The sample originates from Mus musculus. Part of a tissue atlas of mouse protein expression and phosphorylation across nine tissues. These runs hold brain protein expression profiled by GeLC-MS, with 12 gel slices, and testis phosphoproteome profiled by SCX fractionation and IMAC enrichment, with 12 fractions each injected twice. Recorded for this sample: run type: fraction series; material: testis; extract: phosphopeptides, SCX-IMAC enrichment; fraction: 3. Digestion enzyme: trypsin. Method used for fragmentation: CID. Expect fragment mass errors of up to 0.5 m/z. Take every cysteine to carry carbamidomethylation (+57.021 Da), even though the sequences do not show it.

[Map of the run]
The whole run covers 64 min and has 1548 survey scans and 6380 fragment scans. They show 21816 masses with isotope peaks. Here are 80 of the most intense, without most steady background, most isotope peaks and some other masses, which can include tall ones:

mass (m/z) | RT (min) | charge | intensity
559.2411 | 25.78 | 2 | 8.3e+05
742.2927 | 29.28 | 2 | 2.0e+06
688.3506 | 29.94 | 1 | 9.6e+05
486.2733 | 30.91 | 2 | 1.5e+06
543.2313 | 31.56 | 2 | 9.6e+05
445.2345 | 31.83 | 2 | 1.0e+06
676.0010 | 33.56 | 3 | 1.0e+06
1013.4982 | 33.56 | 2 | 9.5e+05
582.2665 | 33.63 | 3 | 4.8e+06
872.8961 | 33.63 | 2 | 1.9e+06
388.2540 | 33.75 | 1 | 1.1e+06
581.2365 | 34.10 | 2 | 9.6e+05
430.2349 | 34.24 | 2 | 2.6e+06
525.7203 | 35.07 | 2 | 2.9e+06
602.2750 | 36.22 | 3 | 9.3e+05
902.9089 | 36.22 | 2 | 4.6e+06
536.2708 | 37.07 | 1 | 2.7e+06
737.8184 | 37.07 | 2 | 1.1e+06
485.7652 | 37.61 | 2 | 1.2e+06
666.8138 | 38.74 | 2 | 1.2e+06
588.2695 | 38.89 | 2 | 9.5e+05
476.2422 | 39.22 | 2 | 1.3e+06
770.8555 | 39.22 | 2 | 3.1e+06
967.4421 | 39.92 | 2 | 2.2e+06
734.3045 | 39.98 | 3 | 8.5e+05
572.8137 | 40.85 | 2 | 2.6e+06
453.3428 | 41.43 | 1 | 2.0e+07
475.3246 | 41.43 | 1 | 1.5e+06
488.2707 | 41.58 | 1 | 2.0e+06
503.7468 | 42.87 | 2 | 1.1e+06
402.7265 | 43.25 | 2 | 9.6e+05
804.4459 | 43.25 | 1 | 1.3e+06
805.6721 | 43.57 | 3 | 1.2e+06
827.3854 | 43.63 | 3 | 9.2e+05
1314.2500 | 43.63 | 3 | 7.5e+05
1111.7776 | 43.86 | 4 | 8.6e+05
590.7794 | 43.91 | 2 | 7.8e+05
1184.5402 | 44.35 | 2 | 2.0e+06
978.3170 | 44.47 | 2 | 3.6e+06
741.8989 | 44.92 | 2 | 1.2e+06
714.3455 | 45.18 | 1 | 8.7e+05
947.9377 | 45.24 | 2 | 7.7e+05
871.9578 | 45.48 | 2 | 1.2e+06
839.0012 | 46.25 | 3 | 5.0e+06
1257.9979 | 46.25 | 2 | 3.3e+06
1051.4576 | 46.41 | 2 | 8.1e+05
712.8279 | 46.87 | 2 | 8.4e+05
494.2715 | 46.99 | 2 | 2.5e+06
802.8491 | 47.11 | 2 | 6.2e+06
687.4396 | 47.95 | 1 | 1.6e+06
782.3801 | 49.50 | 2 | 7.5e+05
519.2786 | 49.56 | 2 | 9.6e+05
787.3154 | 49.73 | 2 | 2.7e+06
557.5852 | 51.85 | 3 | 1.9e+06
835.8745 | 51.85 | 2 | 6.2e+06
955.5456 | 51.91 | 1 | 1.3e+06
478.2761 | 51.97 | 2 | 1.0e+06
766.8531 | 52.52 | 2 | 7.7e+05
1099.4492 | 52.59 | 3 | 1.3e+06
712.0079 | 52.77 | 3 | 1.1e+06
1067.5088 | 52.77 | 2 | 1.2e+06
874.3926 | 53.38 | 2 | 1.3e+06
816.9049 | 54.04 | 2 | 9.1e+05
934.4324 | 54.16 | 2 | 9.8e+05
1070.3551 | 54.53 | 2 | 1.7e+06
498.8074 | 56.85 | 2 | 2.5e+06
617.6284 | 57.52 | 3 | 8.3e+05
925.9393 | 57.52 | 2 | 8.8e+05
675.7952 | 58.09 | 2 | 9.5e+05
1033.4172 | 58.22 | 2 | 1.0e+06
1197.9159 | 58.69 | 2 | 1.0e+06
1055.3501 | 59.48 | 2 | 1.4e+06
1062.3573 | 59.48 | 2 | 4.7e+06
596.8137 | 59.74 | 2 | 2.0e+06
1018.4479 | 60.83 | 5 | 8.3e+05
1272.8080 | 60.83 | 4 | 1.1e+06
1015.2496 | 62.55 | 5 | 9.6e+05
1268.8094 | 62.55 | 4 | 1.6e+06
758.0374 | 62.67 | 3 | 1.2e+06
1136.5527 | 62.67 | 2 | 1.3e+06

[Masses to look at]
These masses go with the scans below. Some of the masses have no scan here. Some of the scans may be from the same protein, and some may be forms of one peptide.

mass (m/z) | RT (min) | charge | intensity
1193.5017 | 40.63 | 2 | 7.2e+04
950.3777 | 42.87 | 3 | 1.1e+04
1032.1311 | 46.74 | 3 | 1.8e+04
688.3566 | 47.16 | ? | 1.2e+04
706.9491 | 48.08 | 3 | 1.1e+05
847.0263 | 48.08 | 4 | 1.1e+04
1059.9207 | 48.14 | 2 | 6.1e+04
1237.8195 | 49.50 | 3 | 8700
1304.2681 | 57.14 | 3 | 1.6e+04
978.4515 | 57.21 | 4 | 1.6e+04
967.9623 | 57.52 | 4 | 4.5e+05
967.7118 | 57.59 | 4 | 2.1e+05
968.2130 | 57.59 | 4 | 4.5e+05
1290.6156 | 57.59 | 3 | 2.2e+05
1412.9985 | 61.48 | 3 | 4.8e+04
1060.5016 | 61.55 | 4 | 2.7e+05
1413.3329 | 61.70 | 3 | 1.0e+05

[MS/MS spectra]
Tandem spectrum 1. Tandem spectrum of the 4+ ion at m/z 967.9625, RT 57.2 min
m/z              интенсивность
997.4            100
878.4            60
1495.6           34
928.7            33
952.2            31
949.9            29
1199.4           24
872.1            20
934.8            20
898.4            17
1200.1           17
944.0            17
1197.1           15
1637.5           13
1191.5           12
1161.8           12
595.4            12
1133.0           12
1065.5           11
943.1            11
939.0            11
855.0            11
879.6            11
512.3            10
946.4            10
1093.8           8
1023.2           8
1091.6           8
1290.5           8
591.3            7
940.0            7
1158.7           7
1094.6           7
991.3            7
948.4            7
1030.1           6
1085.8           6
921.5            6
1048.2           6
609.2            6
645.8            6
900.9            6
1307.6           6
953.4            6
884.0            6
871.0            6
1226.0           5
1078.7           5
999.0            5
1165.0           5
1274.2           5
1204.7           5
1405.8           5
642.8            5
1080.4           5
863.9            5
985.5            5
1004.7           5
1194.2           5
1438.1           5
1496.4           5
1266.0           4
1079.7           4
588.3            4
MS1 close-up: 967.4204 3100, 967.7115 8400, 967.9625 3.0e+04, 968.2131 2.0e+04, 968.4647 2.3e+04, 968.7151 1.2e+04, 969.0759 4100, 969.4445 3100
Peak identities: nothing assigned
Peptide call: unknown

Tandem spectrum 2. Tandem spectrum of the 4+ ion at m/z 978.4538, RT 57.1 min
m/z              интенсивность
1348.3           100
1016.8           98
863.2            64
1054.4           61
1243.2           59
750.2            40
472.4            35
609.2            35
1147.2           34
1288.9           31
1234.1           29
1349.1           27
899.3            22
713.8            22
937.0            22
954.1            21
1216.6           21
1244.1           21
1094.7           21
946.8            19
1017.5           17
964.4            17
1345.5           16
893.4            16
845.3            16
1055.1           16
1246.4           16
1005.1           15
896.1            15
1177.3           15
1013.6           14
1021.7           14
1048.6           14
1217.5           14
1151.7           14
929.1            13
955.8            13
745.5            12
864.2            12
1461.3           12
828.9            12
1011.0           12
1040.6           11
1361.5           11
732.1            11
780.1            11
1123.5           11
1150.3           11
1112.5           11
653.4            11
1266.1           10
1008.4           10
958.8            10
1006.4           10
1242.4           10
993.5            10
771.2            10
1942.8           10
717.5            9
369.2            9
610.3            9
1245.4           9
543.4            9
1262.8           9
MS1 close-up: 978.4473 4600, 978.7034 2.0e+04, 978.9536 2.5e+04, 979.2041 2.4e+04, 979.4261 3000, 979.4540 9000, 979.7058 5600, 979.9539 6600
Peak identities: 472.4 [y4]; 543.4 [y5]; 745.5 [y7]; 653.4 [y12++]; 937.0 [y17++]; 1094.7 [y20++]; 1243.2 [y23++]; 1348.3 [y25++]; 750.2 [b6]; 863.2 [b7]; 1216.6 [b10]; 1048.6 [b19++]; 1112.5 [b20++]; 1234.1 [y23-H2O++]; 845.3 [b7-H2O]; 1011.0 [b18-H2O++]; 609.2 [a5 or b10++]; 954.1 [precursor-H3PO4++++]; 864.2 [b7 isotope]; 1217.5 [b10 isotope]
Peptide call: VLTCYLLPQQPLPSLEDAGQQSS(+79.97)PSESCSDAPLSR - 0.50; alternatively VLTCYLLPQQPLPSLEDAGQQS(+79.97)SPSESCSDAPLSR - 0.15; alternatively VLTCYLLPQQPLPSLEDAGQQSSPSES(+79.97)CSDAPLSR - 0.15; alternatively something else - 0.20
The doubt is over which residue is modified.
Source protein: Protein scribble homolog (Scrib, Q80U72), if the peptide is right

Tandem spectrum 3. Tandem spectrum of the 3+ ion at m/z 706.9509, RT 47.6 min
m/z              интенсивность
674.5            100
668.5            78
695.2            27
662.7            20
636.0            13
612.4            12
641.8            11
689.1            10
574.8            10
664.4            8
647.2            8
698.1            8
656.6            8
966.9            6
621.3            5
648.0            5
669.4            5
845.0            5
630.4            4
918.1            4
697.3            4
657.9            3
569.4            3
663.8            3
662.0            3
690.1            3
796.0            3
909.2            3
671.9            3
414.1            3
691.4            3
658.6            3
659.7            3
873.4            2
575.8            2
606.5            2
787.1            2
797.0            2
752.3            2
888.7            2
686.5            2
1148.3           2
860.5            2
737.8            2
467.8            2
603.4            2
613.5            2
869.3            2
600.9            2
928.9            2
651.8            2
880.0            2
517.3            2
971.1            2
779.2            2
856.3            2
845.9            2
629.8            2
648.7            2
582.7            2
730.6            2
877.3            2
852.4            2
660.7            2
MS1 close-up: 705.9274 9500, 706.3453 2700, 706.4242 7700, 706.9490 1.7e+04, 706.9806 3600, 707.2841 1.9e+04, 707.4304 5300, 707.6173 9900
Peak identities: 1148.3 [y10]; 574.8 [y10++]; 845.0 [y15++]; 966.9 [y17++]; 612.4 [y6-H3PO4]; 752.3 [y14-H3PO4++]; 796.0 [y15-H3PO4++]; 869.3 [y16-H3PO4++]; 873.4 [b8-H3PO4]; 656.6 [b12-H3PO4++]; 674.5 [precursor-H3PO4+++]; 613.5 [y6-H3PO4 isotope]
Peptide call: WPFSGKTS(+79.97)PSSS(+79.97)PAS(+79.97)LSR - 0.25; alternatively WPFSGKTS(+79.97)PSSS(+79.97)PASLS(+79.97)R - 0.20; alternatively WPFSGKTS(+79.97)PS(+79.97)SS(+79.97)PASLSR - 0.05; alternatively something else - 0.50
The doubt is over which residue is modified.
Source protein: Choline-phosphate cytidylyltransferase A (Pcyt1a, P49586), if the peptide is right

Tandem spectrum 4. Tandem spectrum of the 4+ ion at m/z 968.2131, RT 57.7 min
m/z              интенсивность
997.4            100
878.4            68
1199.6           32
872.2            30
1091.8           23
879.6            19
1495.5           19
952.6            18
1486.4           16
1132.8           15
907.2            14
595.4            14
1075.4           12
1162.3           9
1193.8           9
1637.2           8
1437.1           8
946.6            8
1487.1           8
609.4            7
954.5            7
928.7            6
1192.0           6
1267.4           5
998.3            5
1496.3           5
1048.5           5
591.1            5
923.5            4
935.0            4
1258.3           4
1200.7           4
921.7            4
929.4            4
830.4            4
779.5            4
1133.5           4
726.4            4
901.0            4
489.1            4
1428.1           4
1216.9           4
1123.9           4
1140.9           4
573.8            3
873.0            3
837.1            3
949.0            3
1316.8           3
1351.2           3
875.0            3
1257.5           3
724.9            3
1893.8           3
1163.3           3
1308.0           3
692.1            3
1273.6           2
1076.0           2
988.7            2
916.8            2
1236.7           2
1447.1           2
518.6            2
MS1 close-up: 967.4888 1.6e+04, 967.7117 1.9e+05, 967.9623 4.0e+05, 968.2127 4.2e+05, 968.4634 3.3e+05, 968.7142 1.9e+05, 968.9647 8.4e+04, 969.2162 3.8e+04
Peak identities: 595.4 [y5]; 878.4 [y8]; 1048.5 [y10]; 1236.7 [y12]; 1192.0 [y24++]; 609.4 [b6]; 1140.9 [b23++]; 1316.8 [b26++]; 916.8 [y19-H3PO4++]; 1351.2 [b27-H2O++]; 1437.1 [b29-H2O++]; 1447.1 [b30-H3PO4++]; 1495.5 [b31-H3PO4++ or b30++]; 1637.2 [b33++ or b34-H3PO4++]
Peptide call: ETGGTYPPS(+79.97)PPPHSSPTPAATVAAT(+79.97)VSTAVPGEPLLPR with an M+2 precursor - 0.15; alternatively ETGGTYPPS(+79.97)PPPHSS(+79.97)PTPAATVAATVSTAVPGEPLLPR with an M+2 precursor - 0.15; alternatively ETGGTYPPS(+79.97)PPPHSSPTPAATVAATVS(+79.97)TAVPGEPLLPR with an M+2 precursor - 0.10; alternatively ETGGTYPPS(+79.97)PPPHSSPT(+79.97)PAATVAATVSTAVPGEPLLPR with an M+2 precursor - 0.05; alternatively something else - 0.55
The doubt is over which residue is modified.
Source protein: Protein scribble homolog (Scrib, Q80U72), if the peptide is right

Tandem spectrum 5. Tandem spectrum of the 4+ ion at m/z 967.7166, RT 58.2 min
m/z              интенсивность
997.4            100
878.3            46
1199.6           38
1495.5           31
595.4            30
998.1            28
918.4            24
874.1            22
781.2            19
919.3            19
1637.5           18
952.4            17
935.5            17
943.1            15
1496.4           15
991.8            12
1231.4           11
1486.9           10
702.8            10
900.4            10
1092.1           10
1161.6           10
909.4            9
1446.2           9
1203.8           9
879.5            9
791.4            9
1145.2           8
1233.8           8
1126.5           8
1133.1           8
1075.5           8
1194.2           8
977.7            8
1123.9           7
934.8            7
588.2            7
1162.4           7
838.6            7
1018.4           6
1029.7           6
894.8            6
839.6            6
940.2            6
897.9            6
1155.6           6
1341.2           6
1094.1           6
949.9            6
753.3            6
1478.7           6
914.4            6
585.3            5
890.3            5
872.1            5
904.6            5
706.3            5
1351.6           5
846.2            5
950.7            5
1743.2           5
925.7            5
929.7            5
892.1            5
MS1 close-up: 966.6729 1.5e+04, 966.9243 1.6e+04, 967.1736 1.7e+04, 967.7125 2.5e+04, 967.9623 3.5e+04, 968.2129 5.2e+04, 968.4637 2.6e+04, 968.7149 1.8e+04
Peak identities: 595.4 [y5]; 781.2 [y7]; 878.3 [y8]; 1194.2 [y35+++]; 1145.2 [b22++]; 1446.2 [b29++]; 1495.5 [b30++]; 1637.5 [b33++]; 872.1 [b9-H3PO4]; 1486.9 [b30-H2O++ or b30-NH3++]; 943.1 [precursor-H3PO4++++]; 879.5 [y8 isotope]
Peptide call: ETGGTYPPS(+79.97)PPPHSS(+79.97)PTPAATVAATVSTAVPGEPLLPR - 0.15; alternatively ETGGTYPPSPPPHSS(+79.97)PTPAATVAATVS(+79.97)TAVPGEPLLPR - 0.10; alternatively ETGGTYPPS(+79.97)PPPHSSPT(+79.97)PAATVAATVSTAVPGEPLLPR - 0.05; alternatively ETGGTYPPS(+79.97)PPPHSSPTPAATVAATVS(+79.97)TAVPGEPLLPR - 0.05; alternatively something else - 0.65
The doubt is over which residue is modified.
Source protein: Protein scribble homolog (Scrib, Q80U72), if the peptide is right

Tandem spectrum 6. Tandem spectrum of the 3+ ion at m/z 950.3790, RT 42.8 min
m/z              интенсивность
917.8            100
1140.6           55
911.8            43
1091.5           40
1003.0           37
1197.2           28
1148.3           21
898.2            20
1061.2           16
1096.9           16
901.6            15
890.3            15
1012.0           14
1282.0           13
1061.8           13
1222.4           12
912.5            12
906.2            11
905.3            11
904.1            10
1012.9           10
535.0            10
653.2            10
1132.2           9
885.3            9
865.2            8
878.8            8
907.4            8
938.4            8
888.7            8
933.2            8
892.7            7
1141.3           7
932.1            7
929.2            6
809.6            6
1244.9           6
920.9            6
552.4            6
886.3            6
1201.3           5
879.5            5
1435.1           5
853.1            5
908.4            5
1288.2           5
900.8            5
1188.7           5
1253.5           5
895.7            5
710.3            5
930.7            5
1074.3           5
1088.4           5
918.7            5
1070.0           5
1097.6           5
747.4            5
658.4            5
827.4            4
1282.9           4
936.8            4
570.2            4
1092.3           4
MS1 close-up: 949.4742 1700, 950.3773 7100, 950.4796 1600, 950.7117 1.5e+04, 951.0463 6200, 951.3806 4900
Peak identities: 747.4 [y6]; 890.3 [y14++]; 1012.0 [y16++]; 1061.8 [y17++]; 1096.9 [y18++]; 1140.6 [y19++]; 1197.2 [y20++]; 1253.5 [y21++]; 1282.0 [y22++]; 827.4 [b9]; 1091.5 [y19-H3PO4++]; 1148.3 [y20-H3PO4++]; 710.3 [b8-H2O]; 938.4 [y15-H2O++ or b10-H2O]; 1003.0 [b19-H3PO4++ or y16-H2O++]; 917.8 [precursor-H3PO4+++]
Peptide call: ASQGLISAVENS(+79.97)ES(+79.97)DSS(+79.97)EAKEEVSR - 0.50; alternatively ASQGLISAVENS(+79.97)ES(+79.97)DS(+79.97)SEAKEEVSR - 0.40; alternatively ASQGLISAVENS(+79.97)ESDS(+79.97)S(+79.97)EAKEEVSR - 0.05
The doubt is over which residue is modified.
Source protein: Telomere-associated protein RIF1 (Rif1, Q6PR54)

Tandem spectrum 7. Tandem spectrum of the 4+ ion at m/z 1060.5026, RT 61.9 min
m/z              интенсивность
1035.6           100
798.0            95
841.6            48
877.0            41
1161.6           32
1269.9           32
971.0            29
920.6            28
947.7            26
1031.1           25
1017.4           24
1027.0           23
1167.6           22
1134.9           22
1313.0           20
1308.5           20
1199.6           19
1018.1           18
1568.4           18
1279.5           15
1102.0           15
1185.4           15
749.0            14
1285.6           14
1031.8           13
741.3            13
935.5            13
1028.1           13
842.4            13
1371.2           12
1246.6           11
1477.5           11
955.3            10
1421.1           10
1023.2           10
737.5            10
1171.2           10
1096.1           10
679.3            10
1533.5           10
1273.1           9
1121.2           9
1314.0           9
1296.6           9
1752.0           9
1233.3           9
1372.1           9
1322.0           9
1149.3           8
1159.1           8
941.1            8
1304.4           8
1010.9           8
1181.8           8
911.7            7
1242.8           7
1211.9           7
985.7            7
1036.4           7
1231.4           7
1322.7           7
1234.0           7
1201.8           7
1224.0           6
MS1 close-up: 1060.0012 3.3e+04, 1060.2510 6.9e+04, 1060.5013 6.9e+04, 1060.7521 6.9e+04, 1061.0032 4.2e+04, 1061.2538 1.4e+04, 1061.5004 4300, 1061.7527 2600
Peak identities: 798.0 [y13++]; 841.6 [y14++]; 877.0 [y15++]; 920.6 [y16++]; 971.0 [y17++]; 1421.1 [y25++]; 947.7 [y25+++]; 737.5 [b8]; 935.5 [b10]; 1296.6 [b13]; 1149.3 [b22++]; 1477.5 [b29++]; 1234.0 [b24-H2O++]; 1269.9 [b25-H2O++]; 1273.1 [b26-H3PO4++]; 1568.4 [b31-H3PO4++]; 1199.6 [b12 or b23++]; 1322.0 [b27-H3PO4++ or b26++]; 1035.6 [precursor-H3PO4++++]
Peptide call: LAEAPSPAPTPS(+79.97)PTPLEDFGLQTSASPGRLS(+79.97)PDFVEELR with an M+2 precursor - 0.50; alternatively LAEAPSPAPTPSPT(+79.97)PLEDFGLQTSASPGRLS(+79.97)PDFVEELR with an M+2 precursor - 0.20; alternatively LAEAPSPAPT(+79.97)PSPTPLEDFGLQTSASPGRLS(+79.97)PDFVEELR with an M+2 precursor - 0.15; alternatively LAEAPS(+79.97)PAPTPSPTPLEDFGLQTSASPGRLS(+79.97)PDFVEELR with an M+2 precursor - 0.10
The doubt is over which residue is modified.
Source protein: a variant or close relative of Protein scribble homolog (Scrib, Q80U72)

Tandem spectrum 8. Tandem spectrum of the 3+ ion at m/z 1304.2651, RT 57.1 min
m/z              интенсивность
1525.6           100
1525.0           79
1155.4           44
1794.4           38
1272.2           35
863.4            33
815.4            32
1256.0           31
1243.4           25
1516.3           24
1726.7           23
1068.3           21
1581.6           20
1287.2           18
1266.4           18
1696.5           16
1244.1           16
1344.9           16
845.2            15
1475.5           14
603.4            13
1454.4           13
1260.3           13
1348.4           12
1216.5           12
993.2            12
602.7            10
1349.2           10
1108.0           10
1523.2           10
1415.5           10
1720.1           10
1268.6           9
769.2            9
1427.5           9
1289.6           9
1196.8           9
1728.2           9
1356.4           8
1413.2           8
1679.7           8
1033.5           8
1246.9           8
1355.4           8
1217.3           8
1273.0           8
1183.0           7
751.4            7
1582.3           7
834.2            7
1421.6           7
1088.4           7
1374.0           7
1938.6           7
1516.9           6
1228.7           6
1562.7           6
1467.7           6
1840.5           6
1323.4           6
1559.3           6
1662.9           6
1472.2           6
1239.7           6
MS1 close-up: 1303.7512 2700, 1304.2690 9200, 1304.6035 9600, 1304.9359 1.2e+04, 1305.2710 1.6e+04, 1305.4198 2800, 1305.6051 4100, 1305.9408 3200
Peak identities: 1243.4 [y23++]; 1348.4 [y25++]; 1525.0 [y28++]; 1581.6 [y29++]; 863.4 [b7]; 1088.4 [b9]; 1216.5 [b10]; 1720.1 [b31++ or b32-H3PO4++]; 1217.3 [b10 isotope]
Peptide call: VLTCYLLPQQPLPSLEDAGQQSSPSESCS(+79.97)DAPLSR - 0.30; alternatively VLTCYLLPQQPLPSLEDAGQQSS(+79.97)PSESCSDAPLSR - 0.20; alternatively VLTCYLLPQQPLPSLEDAGQQSSPSES(+79.97)CSDAPLSR - 0.15; alternatively VLTCYLLPQQPLPSLEDAGQQSSPSESCSDAPLS(+79.97)R - 0.10; alternatively something else - 0.25
The doubt is over which residue is modified.
Source protein: Protein scribble homolog (Scrib, Q80U72), if the peptide is right

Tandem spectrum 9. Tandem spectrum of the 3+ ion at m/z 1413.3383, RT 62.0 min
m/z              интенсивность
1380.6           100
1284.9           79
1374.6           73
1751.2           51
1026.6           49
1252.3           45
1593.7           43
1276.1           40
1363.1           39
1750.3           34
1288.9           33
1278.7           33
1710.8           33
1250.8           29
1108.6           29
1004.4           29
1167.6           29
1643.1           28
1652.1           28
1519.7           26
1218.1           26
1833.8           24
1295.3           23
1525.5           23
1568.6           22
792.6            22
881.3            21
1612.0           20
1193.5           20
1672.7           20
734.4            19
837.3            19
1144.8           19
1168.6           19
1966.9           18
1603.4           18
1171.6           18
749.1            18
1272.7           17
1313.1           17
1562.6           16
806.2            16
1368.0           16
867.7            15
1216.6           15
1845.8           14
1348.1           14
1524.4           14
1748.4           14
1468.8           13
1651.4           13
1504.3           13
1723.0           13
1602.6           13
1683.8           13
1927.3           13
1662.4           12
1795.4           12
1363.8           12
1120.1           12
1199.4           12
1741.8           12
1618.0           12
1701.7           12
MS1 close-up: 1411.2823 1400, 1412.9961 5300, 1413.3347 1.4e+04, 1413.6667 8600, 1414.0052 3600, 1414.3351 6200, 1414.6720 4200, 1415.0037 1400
Peak identities: 1004.4 [y8]; 1171.6 [y9]; 1120.1 [y20++]; 1193.5 [y21++]; 1519.7 [y27++]; 1603.4 [y28++]; 1652.1 [y29++]; 1751.2 [y31++]; 1167.6 [y31+++]; 1927.3 [y35++]; 1278.7 [b25++]; 1144.8 [y21-H3PO4++]; 1276.1 [y36-H3PO4+++]; 1833.8 [b18-H2O]; 1313.1 [b26-H2O++]; 1568.6 [b31-H3PO4++]; 792.6 [y14-H3PO4++ or y6]; 1199.4 [b12 or b23++]; 1284.9 [y35+++ or y10]; 1741.8 [y16-H3PO4 or y31-H2O++]; 1380.6 [precursor-H3PO4+++]
Peptide call: LAEAPSPAPTPS(+79.97)PTPLEDFGLQTSASPGRLS(+79.97)PDFVEELR with an M+1 precursor - 0.25; alternatively LAEAPS(+79.97)PAPTPSPTPLEDFGLQTSASPGRLS(+79.97)PDFVEELR with an M+1 precursor - 0.20; alternatively LAEAPSPAPTPS(+79.97)PTPLEDFGLQTSAS(+79.97)PGRLSPDFVEELR with an M+1 precursor - 0.10; alternatively LAEAPSPAPT(+79.97)PSPTPLEDFGLQTSASPGRLS(+79.97)PDFVEELR with an M+1 precursor - 0.05; alternatively something else - 0.40
The doubt is over which residue is modified.
Source protein: a variant or close relative of Protein scribble homolog (Scrib, Q80U72), if the peptide is right

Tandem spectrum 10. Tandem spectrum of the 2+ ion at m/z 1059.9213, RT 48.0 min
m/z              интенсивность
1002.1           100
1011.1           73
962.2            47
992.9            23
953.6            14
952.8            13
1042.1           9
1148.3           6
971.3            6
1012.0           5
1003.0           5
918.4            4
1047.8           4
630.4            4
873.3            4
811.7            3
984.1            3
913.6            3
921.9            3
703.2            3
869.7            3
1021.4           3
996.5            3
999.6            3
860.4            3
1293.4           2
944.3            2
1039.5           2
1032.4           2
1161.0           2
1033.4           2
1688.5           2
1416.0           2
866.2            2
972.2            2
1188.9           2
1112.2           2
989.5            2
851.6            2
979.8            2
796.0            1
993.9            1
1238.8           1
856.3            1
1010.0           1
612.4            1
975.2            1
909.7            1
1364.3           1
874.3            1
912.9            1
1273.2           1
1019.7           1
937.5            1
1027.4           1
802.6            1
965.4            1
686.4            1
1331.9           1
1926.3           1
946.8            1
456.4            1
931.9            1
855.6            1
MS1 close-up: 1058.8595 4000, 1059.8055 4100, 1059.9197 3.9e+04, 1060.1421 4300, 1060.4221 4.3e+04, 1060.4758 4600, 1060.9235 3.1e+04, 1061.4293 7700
Peak identities: 1148.3 [y10]; 1688.5 [y15]; 703.2 [b6]; 971.3 [b8]; 612.4 [y6-H3PO4]; 860.4 [y7-NH3]; 866.2 [y8-H3PO4]; 873.3 [b8-H3PO4]; 953.6 [y9-H3PO4 or b8-H2O]; 1011.1 [precursor-H3PO4++]; 874.3 [b8-H3PO4 isotope]; 972.2 [b8 isotope]
Peptide call: WPFSGKTS(+79.97)PSSS(+79.97)PASLS(+79.97)R - 0.35; alternatively WPFSGKTS(+79.97)PSSS(+79.97)PAS(+79.97)LSR - 0.05; alternatively WPFSGKT(+79.97)SPSSS(+79.97)PASLS(+79.97)R - 0.05; alternatively something else - 0.55
The doubt is over which residue is modified.
Source protein: Choline-phosphate cytidylyltransferase A (Pcyt1a, P49586), if the peptide is right

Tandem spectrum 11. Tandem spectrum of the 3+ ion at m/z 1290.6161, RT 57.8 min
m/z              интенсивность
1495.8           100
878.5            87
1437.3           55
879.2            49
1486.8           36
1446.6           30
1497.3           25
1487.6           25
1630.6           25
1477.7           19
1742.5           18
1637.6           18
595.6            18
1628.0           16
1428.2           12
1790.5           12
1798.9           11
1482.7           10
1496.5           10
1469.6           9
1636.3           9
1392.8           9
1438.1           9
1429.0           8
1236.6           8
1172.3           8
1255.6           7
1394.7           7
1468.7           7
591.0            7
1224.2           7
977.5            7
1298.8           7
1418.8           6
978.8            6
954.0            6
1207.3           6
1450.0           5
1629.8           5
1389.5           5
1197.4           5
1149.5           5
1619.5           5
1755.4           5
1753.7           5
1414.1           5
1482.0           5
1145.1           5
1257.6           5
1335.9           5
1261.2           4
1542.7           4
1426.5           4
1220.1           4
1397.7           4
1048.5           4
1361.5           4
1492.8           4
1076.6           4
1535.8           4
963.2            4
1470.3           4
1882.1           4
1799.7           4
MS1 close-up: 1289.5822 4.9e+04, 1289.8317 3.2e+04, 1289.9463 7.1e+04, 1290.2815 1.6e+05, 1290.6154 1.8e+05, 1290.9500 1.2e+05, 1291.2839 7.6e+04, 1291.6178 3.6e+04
Peak identities: 595.6 [y5]; 878.5 [y8]; 977.5 [y9]; 1048.5 [y10]; 1149.5 [y11]; 1236.6 [y12]; 1335.9 [y13]; 1450.0 [y29++]; 1630.6 [y32++]; 1495.8 [b30++]; 1637.6 [b33++]; 1742.5 [b35++]; 1418.8 [y14-H2O]; 1361.5 [b28-H3PO4++]; 1437.3 [b29-H2O++]; 1486.8 [b30-H2O++]
Peptide call: ETGGTYPPS(+79.97)PPPHSS(+79.97)PTPAATVAATVSTAVPGEPLLPR with an M+2 precursor - 0.25; alternatively ETGGTYPPS(+79.97)PPPHSSPT(+79.97)PAATVAATVSTAVPGEPLLPR with an M+2 precursor - 0.15; alternatively ETGGTYPPS(+79.97)PPPHS(+79.97)SPTPAATVAATVSTAVPGEPLLPR with an M+2 precursor - 0.05; alternatively something else - 0.55
The doubt is over which residue is modified.
Source protein: Protein scribble homolog (Scrib, Q80U72), if the peptide is right

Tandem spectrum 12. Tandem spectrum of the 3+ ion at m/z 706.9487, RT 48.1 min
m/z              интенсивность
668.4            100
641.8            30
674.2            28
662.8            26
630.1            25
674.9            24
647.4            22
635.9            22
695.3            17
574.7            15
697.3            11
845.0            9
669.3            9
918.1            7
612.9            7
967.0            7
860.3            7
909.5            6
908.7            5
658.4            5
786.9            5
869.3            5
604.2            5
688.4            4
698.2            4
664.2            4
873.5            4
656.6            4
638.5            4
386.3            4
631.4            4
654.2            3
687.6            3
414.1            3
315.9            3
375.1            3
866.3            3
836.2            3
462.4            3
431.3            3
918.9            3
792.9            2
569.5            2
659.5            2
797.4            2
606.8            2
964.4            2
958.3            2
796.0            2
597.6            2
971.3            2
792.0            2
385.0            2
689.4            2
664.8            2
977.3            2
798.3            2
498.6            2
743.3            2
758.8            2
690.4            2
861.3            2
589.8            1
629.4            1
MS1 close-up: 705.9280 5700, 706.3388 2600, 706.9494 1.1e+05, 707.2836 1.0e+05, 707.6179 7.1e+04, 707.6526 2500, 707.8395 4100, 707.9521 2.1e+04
Peak identities: 462.4 [y4]; 630.1 [y6]; 797.4 [y7]; 964.4 [y8]; 574.7 [y10++]; 658.4 [y11++]; 845.0 [y15++]; 967.0 [y17++]; 431.3 [b3]; 971.3 [b8]; 866.3 [y8-H3PO4]; 796.0 [y15-H3PO4++]; 869.3 [y16-H3PO4++]; 873.5 [b8-H3PO4]; 674.2 [precursor-H3PO4+++]
Peptide call: WPFSGKTS(+79.97)PSS(+79.97)S(+79.97)PASLSR - 0.25; alternatively WPFS(+79.97)GKTSPSS(+79.97)S(+79.97)PASLSR - 0.25; alternatively WPFSGKTS(+79.97)PS(+79.97)SS(+79.97)PASLSR - 0.20; alternatively WPFS(+79.97)GKTSPS(+79.97)SS(+79.97)PASLSR - 0.10; alternatively something else - 0.20
The doubt is over which residue is modified.
Source protein: Choline-phosphate cytidylyltransferase A (Pcyt1a, P49586), if the peptide is right

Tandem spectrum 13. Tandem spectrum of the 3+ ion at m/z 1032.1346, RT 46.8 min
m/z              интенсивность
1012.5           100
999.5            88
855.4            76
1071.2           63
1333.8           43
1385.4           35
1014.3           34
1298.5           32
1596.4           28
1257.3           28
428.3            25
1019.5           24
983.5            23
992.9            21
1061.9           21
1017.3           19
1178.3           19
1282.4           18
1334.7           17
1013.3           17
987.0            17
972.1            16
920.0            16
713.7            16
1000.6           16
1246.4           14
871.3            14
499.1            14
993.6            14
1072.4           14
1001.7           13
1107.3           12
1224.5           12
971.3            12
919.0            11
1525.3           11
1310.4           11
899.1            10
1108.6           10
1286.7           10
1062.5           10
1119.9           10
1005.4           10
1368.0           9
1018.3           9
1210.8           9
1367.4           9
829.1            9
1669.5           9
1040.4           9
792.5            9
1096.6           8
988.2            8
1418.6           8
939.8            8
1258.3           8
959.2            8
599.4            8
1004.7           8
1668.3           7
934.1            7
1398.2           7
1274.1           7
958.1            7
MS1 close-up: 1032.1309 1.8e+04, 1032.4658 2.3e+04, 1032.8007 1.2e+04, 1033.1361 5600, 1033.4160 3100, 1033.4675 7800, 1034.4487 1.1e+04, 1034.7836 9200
Peak identities: 428.3 [y4]; 499.1 [y5]; 1107.3 [y11]; 713.7 [y14++]; 855.4 [y17++]; 919.0 [y18++]; 1012.5 [y20++]; 1061.9 [y21++]; 1119.9 [y22++]; 972.1 [b9]; 1071.2 [b10]; 1257.3 [b12]; 1385.4 [b13]; 1668.3 [b16]; 1298.5 [b25++]; 1333.8 [b26++]; 1368.0 [y27-H2O++]; 1367.4 [b13-H2O]; 999.5 [precursor-H3PO4+++]; 1258.3 [b12 isotope]; 1669.5 [b16 isotope]
Peptide call: LIDLEDSADVGEQPGEVGYSGS(+79.97)PAEAPPSK - 0.60; alternatively LIDLEDSADVGEQPGEVGYS(+79.97)GSPAEAPPSK - 0.25; alternatively something else - 0.15
The doubt is over which residue is modified.
Source protein: RalBP1-associated Eps domain-containing protein 1 (Reps1, O54916)

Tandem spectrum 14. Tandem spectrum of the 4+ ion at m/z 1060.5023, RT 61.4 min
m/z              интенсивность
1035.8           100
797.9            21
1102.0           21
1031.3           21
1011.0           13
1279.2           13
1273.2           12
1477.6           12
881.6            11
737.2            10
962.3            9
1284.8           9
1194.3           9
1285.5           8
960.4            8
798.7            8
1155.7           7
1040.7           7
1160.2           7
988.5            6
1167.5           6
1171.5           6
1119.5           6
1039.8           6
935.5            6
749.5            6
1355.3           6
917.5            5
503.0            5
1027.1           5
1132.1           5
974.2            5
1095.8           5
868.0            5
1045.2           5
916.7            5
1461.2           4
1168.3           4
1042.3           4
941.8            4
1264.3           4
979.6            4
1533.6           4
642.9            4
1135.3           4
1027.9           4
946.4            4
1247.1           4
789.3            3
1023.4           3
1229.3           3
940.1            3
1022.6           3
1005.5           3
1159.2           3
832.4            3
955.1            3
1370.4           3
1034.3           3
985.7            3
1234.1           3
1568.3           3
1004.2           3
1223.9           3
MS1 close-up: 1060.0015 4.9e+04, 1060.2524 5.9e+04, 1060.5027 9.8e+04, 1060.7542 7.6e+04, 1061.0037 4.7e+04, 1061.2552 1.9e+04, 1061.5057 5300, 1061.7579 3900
Peak identities: 1171.5 [y9]; 797.9 [y13++]; 881.6 [y14++]; 1011.0 [y17++]; 1102.0 [y29+++]; 737.2 [b8]; 935.5 [b10]; 1119.5 [b12]; 988.5 [b20++]; 1045.2 [b21++]; 1477.6 [b29++]; 832.4 [y14-H3PO4++]; 868.0 [y15-H3PO4++]; 962.3 [y17-H3PO4++]; 1194.3 [b24-H2O++]; 1273.2 [b26-H3PO4++]; 1568.3 [b31-H3PO4++]; 960.4 [y16++ or b19++]; 1284.8 [y10 or y35+++]; 1035.8 [precursor-H3PO4++++]
Peptide call: LAEAPSPAPTPSPTPLEDFGLQTSAS(+79.97)PGRLS(+79.97)PDFVEELR with an M+2 precursor - 0.85; alternatively something else - 0.15
Source protein: a variant or close relative of Protein scribble homolog (Scrib, Q80U72)

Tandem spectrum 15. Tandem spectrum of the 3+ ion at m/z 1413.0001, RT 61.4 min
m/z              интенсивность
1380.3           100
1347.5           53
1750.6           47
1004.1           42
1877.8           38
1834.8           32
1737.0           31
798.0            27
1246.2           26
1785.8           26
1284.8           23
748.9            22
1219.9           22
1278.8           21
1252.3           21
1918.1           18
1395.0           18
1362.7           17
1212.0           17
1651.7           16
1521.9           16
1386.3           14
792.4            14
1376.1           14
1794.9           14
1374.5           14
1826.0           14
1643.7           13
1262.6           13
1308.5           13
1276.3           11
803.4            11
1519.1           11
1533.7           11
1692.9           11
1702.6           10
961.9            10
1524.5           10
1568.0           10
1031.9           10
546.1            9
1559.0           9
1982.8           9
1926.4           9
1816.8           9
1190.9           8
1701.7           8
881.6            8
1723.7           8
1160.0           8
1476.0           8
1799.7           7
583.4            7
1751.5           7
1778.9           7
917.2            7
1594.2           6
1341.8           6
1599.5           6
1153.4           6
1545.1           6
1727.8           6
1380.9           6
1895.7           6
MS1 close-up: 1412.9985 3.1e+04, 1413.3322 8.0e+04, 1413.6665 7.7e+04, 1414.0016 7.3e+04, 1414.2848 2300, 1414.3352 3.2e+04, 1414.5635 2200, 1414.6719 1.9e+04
Peak identities: 546.1 [y4]; 792.4 [y6]; 1004.1 [y8]; 798.0 [y13++]; 881.6 [y14++]; 917.2 [y15++]; 1651.7 [y29++]; 1702.6 [y30++]; 1750.6 [y31++]; 1834.8 [y33++]; 1533.7 [b30++]; 1723.7 [b33++]; 1153.4 [y9-H2O]; 961.9 [y17-H3PO4++]; 1594.2 [y28-H2O++]; 1701.7 [y31-H3PO4++]; 1826.0 [y33-H2O++]; 1918.1 [y35-H2O++]; 1926.4 [b37-H3PO4++]; 1982.8 [b38-H3PO4++]; 748.9 [y13-H3PO4++ or y19-H2O+++]; 1380.3 [precursor-H3PO4+++]
Peptide call: LAEAPSPAPTPSPTPLEDFGLQTSAS(+79.97)PGRLS(+79.97)PDFVEELR - 0.75; alternatively LAEAPSPAPTPSPTPLEDFGLQTS(+79.97)ASPGRLS(+79.97)PDFVEELR - 0.05; alternatively LAEAPSPAPTPS(+79.97)PTPLEDFGLQTSASPGRLS(+79.97)PDFVEELR - 0.05
The doubt is over which residue is modified.
Source protein: a variant or close relative of Protein scribble homolog (Scrib, Q80U72)

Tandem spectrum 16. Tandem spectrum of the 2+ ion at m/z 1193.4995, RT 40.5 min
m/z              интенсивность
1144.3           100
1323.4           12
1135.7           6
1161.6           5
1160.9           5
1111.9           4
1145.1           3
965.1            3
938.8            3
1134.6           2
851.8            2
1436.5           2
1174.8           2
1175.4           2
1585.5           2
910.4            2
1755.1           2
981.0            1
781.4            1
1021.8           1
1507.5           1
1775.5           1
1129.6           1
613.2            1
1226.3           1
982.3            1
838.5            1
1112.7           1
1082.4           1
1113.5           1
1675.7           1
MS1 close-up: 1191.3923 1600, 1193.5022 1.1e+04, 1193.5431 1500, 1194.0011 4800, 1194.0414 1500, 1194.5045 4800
Peak identities: 1323.4 [y12]; 1436.5 [y13]; 938.8 [y18++]; 613.2 [b6-H3PO4]; 965.1 [b10-H3PO4]; 1585.5 [b16-H3PO4]; 1144.3 [precursor-H3PO4++]
Peptide call: (+42.01)-S(+79.97)QGDSNPAAIPHAAEDIQGDDR - 0.80; alternatively (+42.01)-SQGDS(+79.97)NPAAIPHAAEDIQGDDR - 0.10
The doubt is over which residue is modified.
Source protein: Platelet-activating factor acetylhydrolase IB subunit alpha2 (Pafah1b2, Q61206)

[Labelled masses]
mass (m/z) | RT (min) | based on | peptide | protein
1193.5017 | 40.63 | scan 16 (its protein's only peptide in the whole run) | (+42.01)-S(+79.97)QGDSNPAAIPHAAEDIQGDDR (site uncertain) | Pafah1b2 (rests on one peptide)
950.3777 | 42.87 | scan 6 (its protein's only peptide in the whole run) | ASQGLISAVENS(+79.97)ES(+79.97)DSS(+79.97)EAKEEVSR (site uncertain) | Rif1 (rests on one peptide)
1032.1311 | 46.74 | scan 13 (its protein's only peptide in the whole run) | LIDLEDSADVGEQPGEVGYSGS(+79.97)PAEAPPSK (site uncertain) | Reps1 (rests on one peptide)
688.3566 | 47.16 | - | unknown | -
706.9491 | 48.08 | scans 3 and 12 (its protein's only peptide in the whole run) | WPFSGKTS(+79.97)PSS(+79.97)S(+79.97)PASLSR (only a guess) | Pcyt1a, if the peptide is right (rests on one peptide)
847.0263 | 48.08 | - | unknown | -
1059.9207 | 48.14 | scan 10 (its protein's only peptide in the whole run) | WPFSGKTS(+79.97)PSSS(+79.97)PASLS(+79.97)R (only a guess) | Pcyt1a, if the peptide is right (rests on one peptide)
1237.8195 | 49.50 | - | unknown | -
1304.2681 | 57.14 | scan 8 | VLTCYLLPQQPLPSLEDAGQQSSPSESCS(+79.97)DAPLSR (only a guess) | Scrib, if the peptide is right
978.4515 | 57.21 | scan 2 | VLTCYLLPQQPLPSLEDAGQQSS(+79.97)PSESCSDAPLSR (uncertain) | Scrib, if the peptide is right
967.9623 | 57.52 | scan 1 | unknown | -
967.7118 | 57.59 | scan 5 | ETGGTYPPS(+79.97)PPPHSS(+79.97)PTPAATVAATVSTAVPGEPLLPR (only a guess) | Scrib, if the peptide is right
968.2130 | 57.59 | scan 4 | ETGGTYPPS(+79.97)PPPHSSPTPAATVAAT(+79.97)VSTAVPGEPLLPR with an M+2 precursor (only a guess) | Scrib, if the peptide is right
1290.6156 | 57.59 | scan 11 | ETGGTYPPS(+79.97)PPPHSS(+79.97)PTPAATVAATVSTAVPGEPLLPR with an M+2 precursor (only a guess) | Scrib, if the peptide is right
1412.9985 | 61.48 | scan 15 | LAEAPSPAPTPSPTPLEDFGLQTSAS(+79.97)PGRLS(+79.97)PDFVEELR (site uncertain) | a variant or close relative of Scrib
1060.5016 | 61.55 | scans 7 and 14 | LAEAPSPAPTPSPTPLEDFGLQTSAS(+79.97)PGRLS(+79.97)PDFVEELR with an M+2 precursor | a variant or close relative of Scrib
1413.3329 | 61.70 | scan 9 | LAEAPSPAPTPS(+79.97)PTPLEDFGLQTSASPGRLS(+79.97)PDFVEELR with an M+1 precursor (only a guess) | a variant or close relative of Scrib, if the peptide is right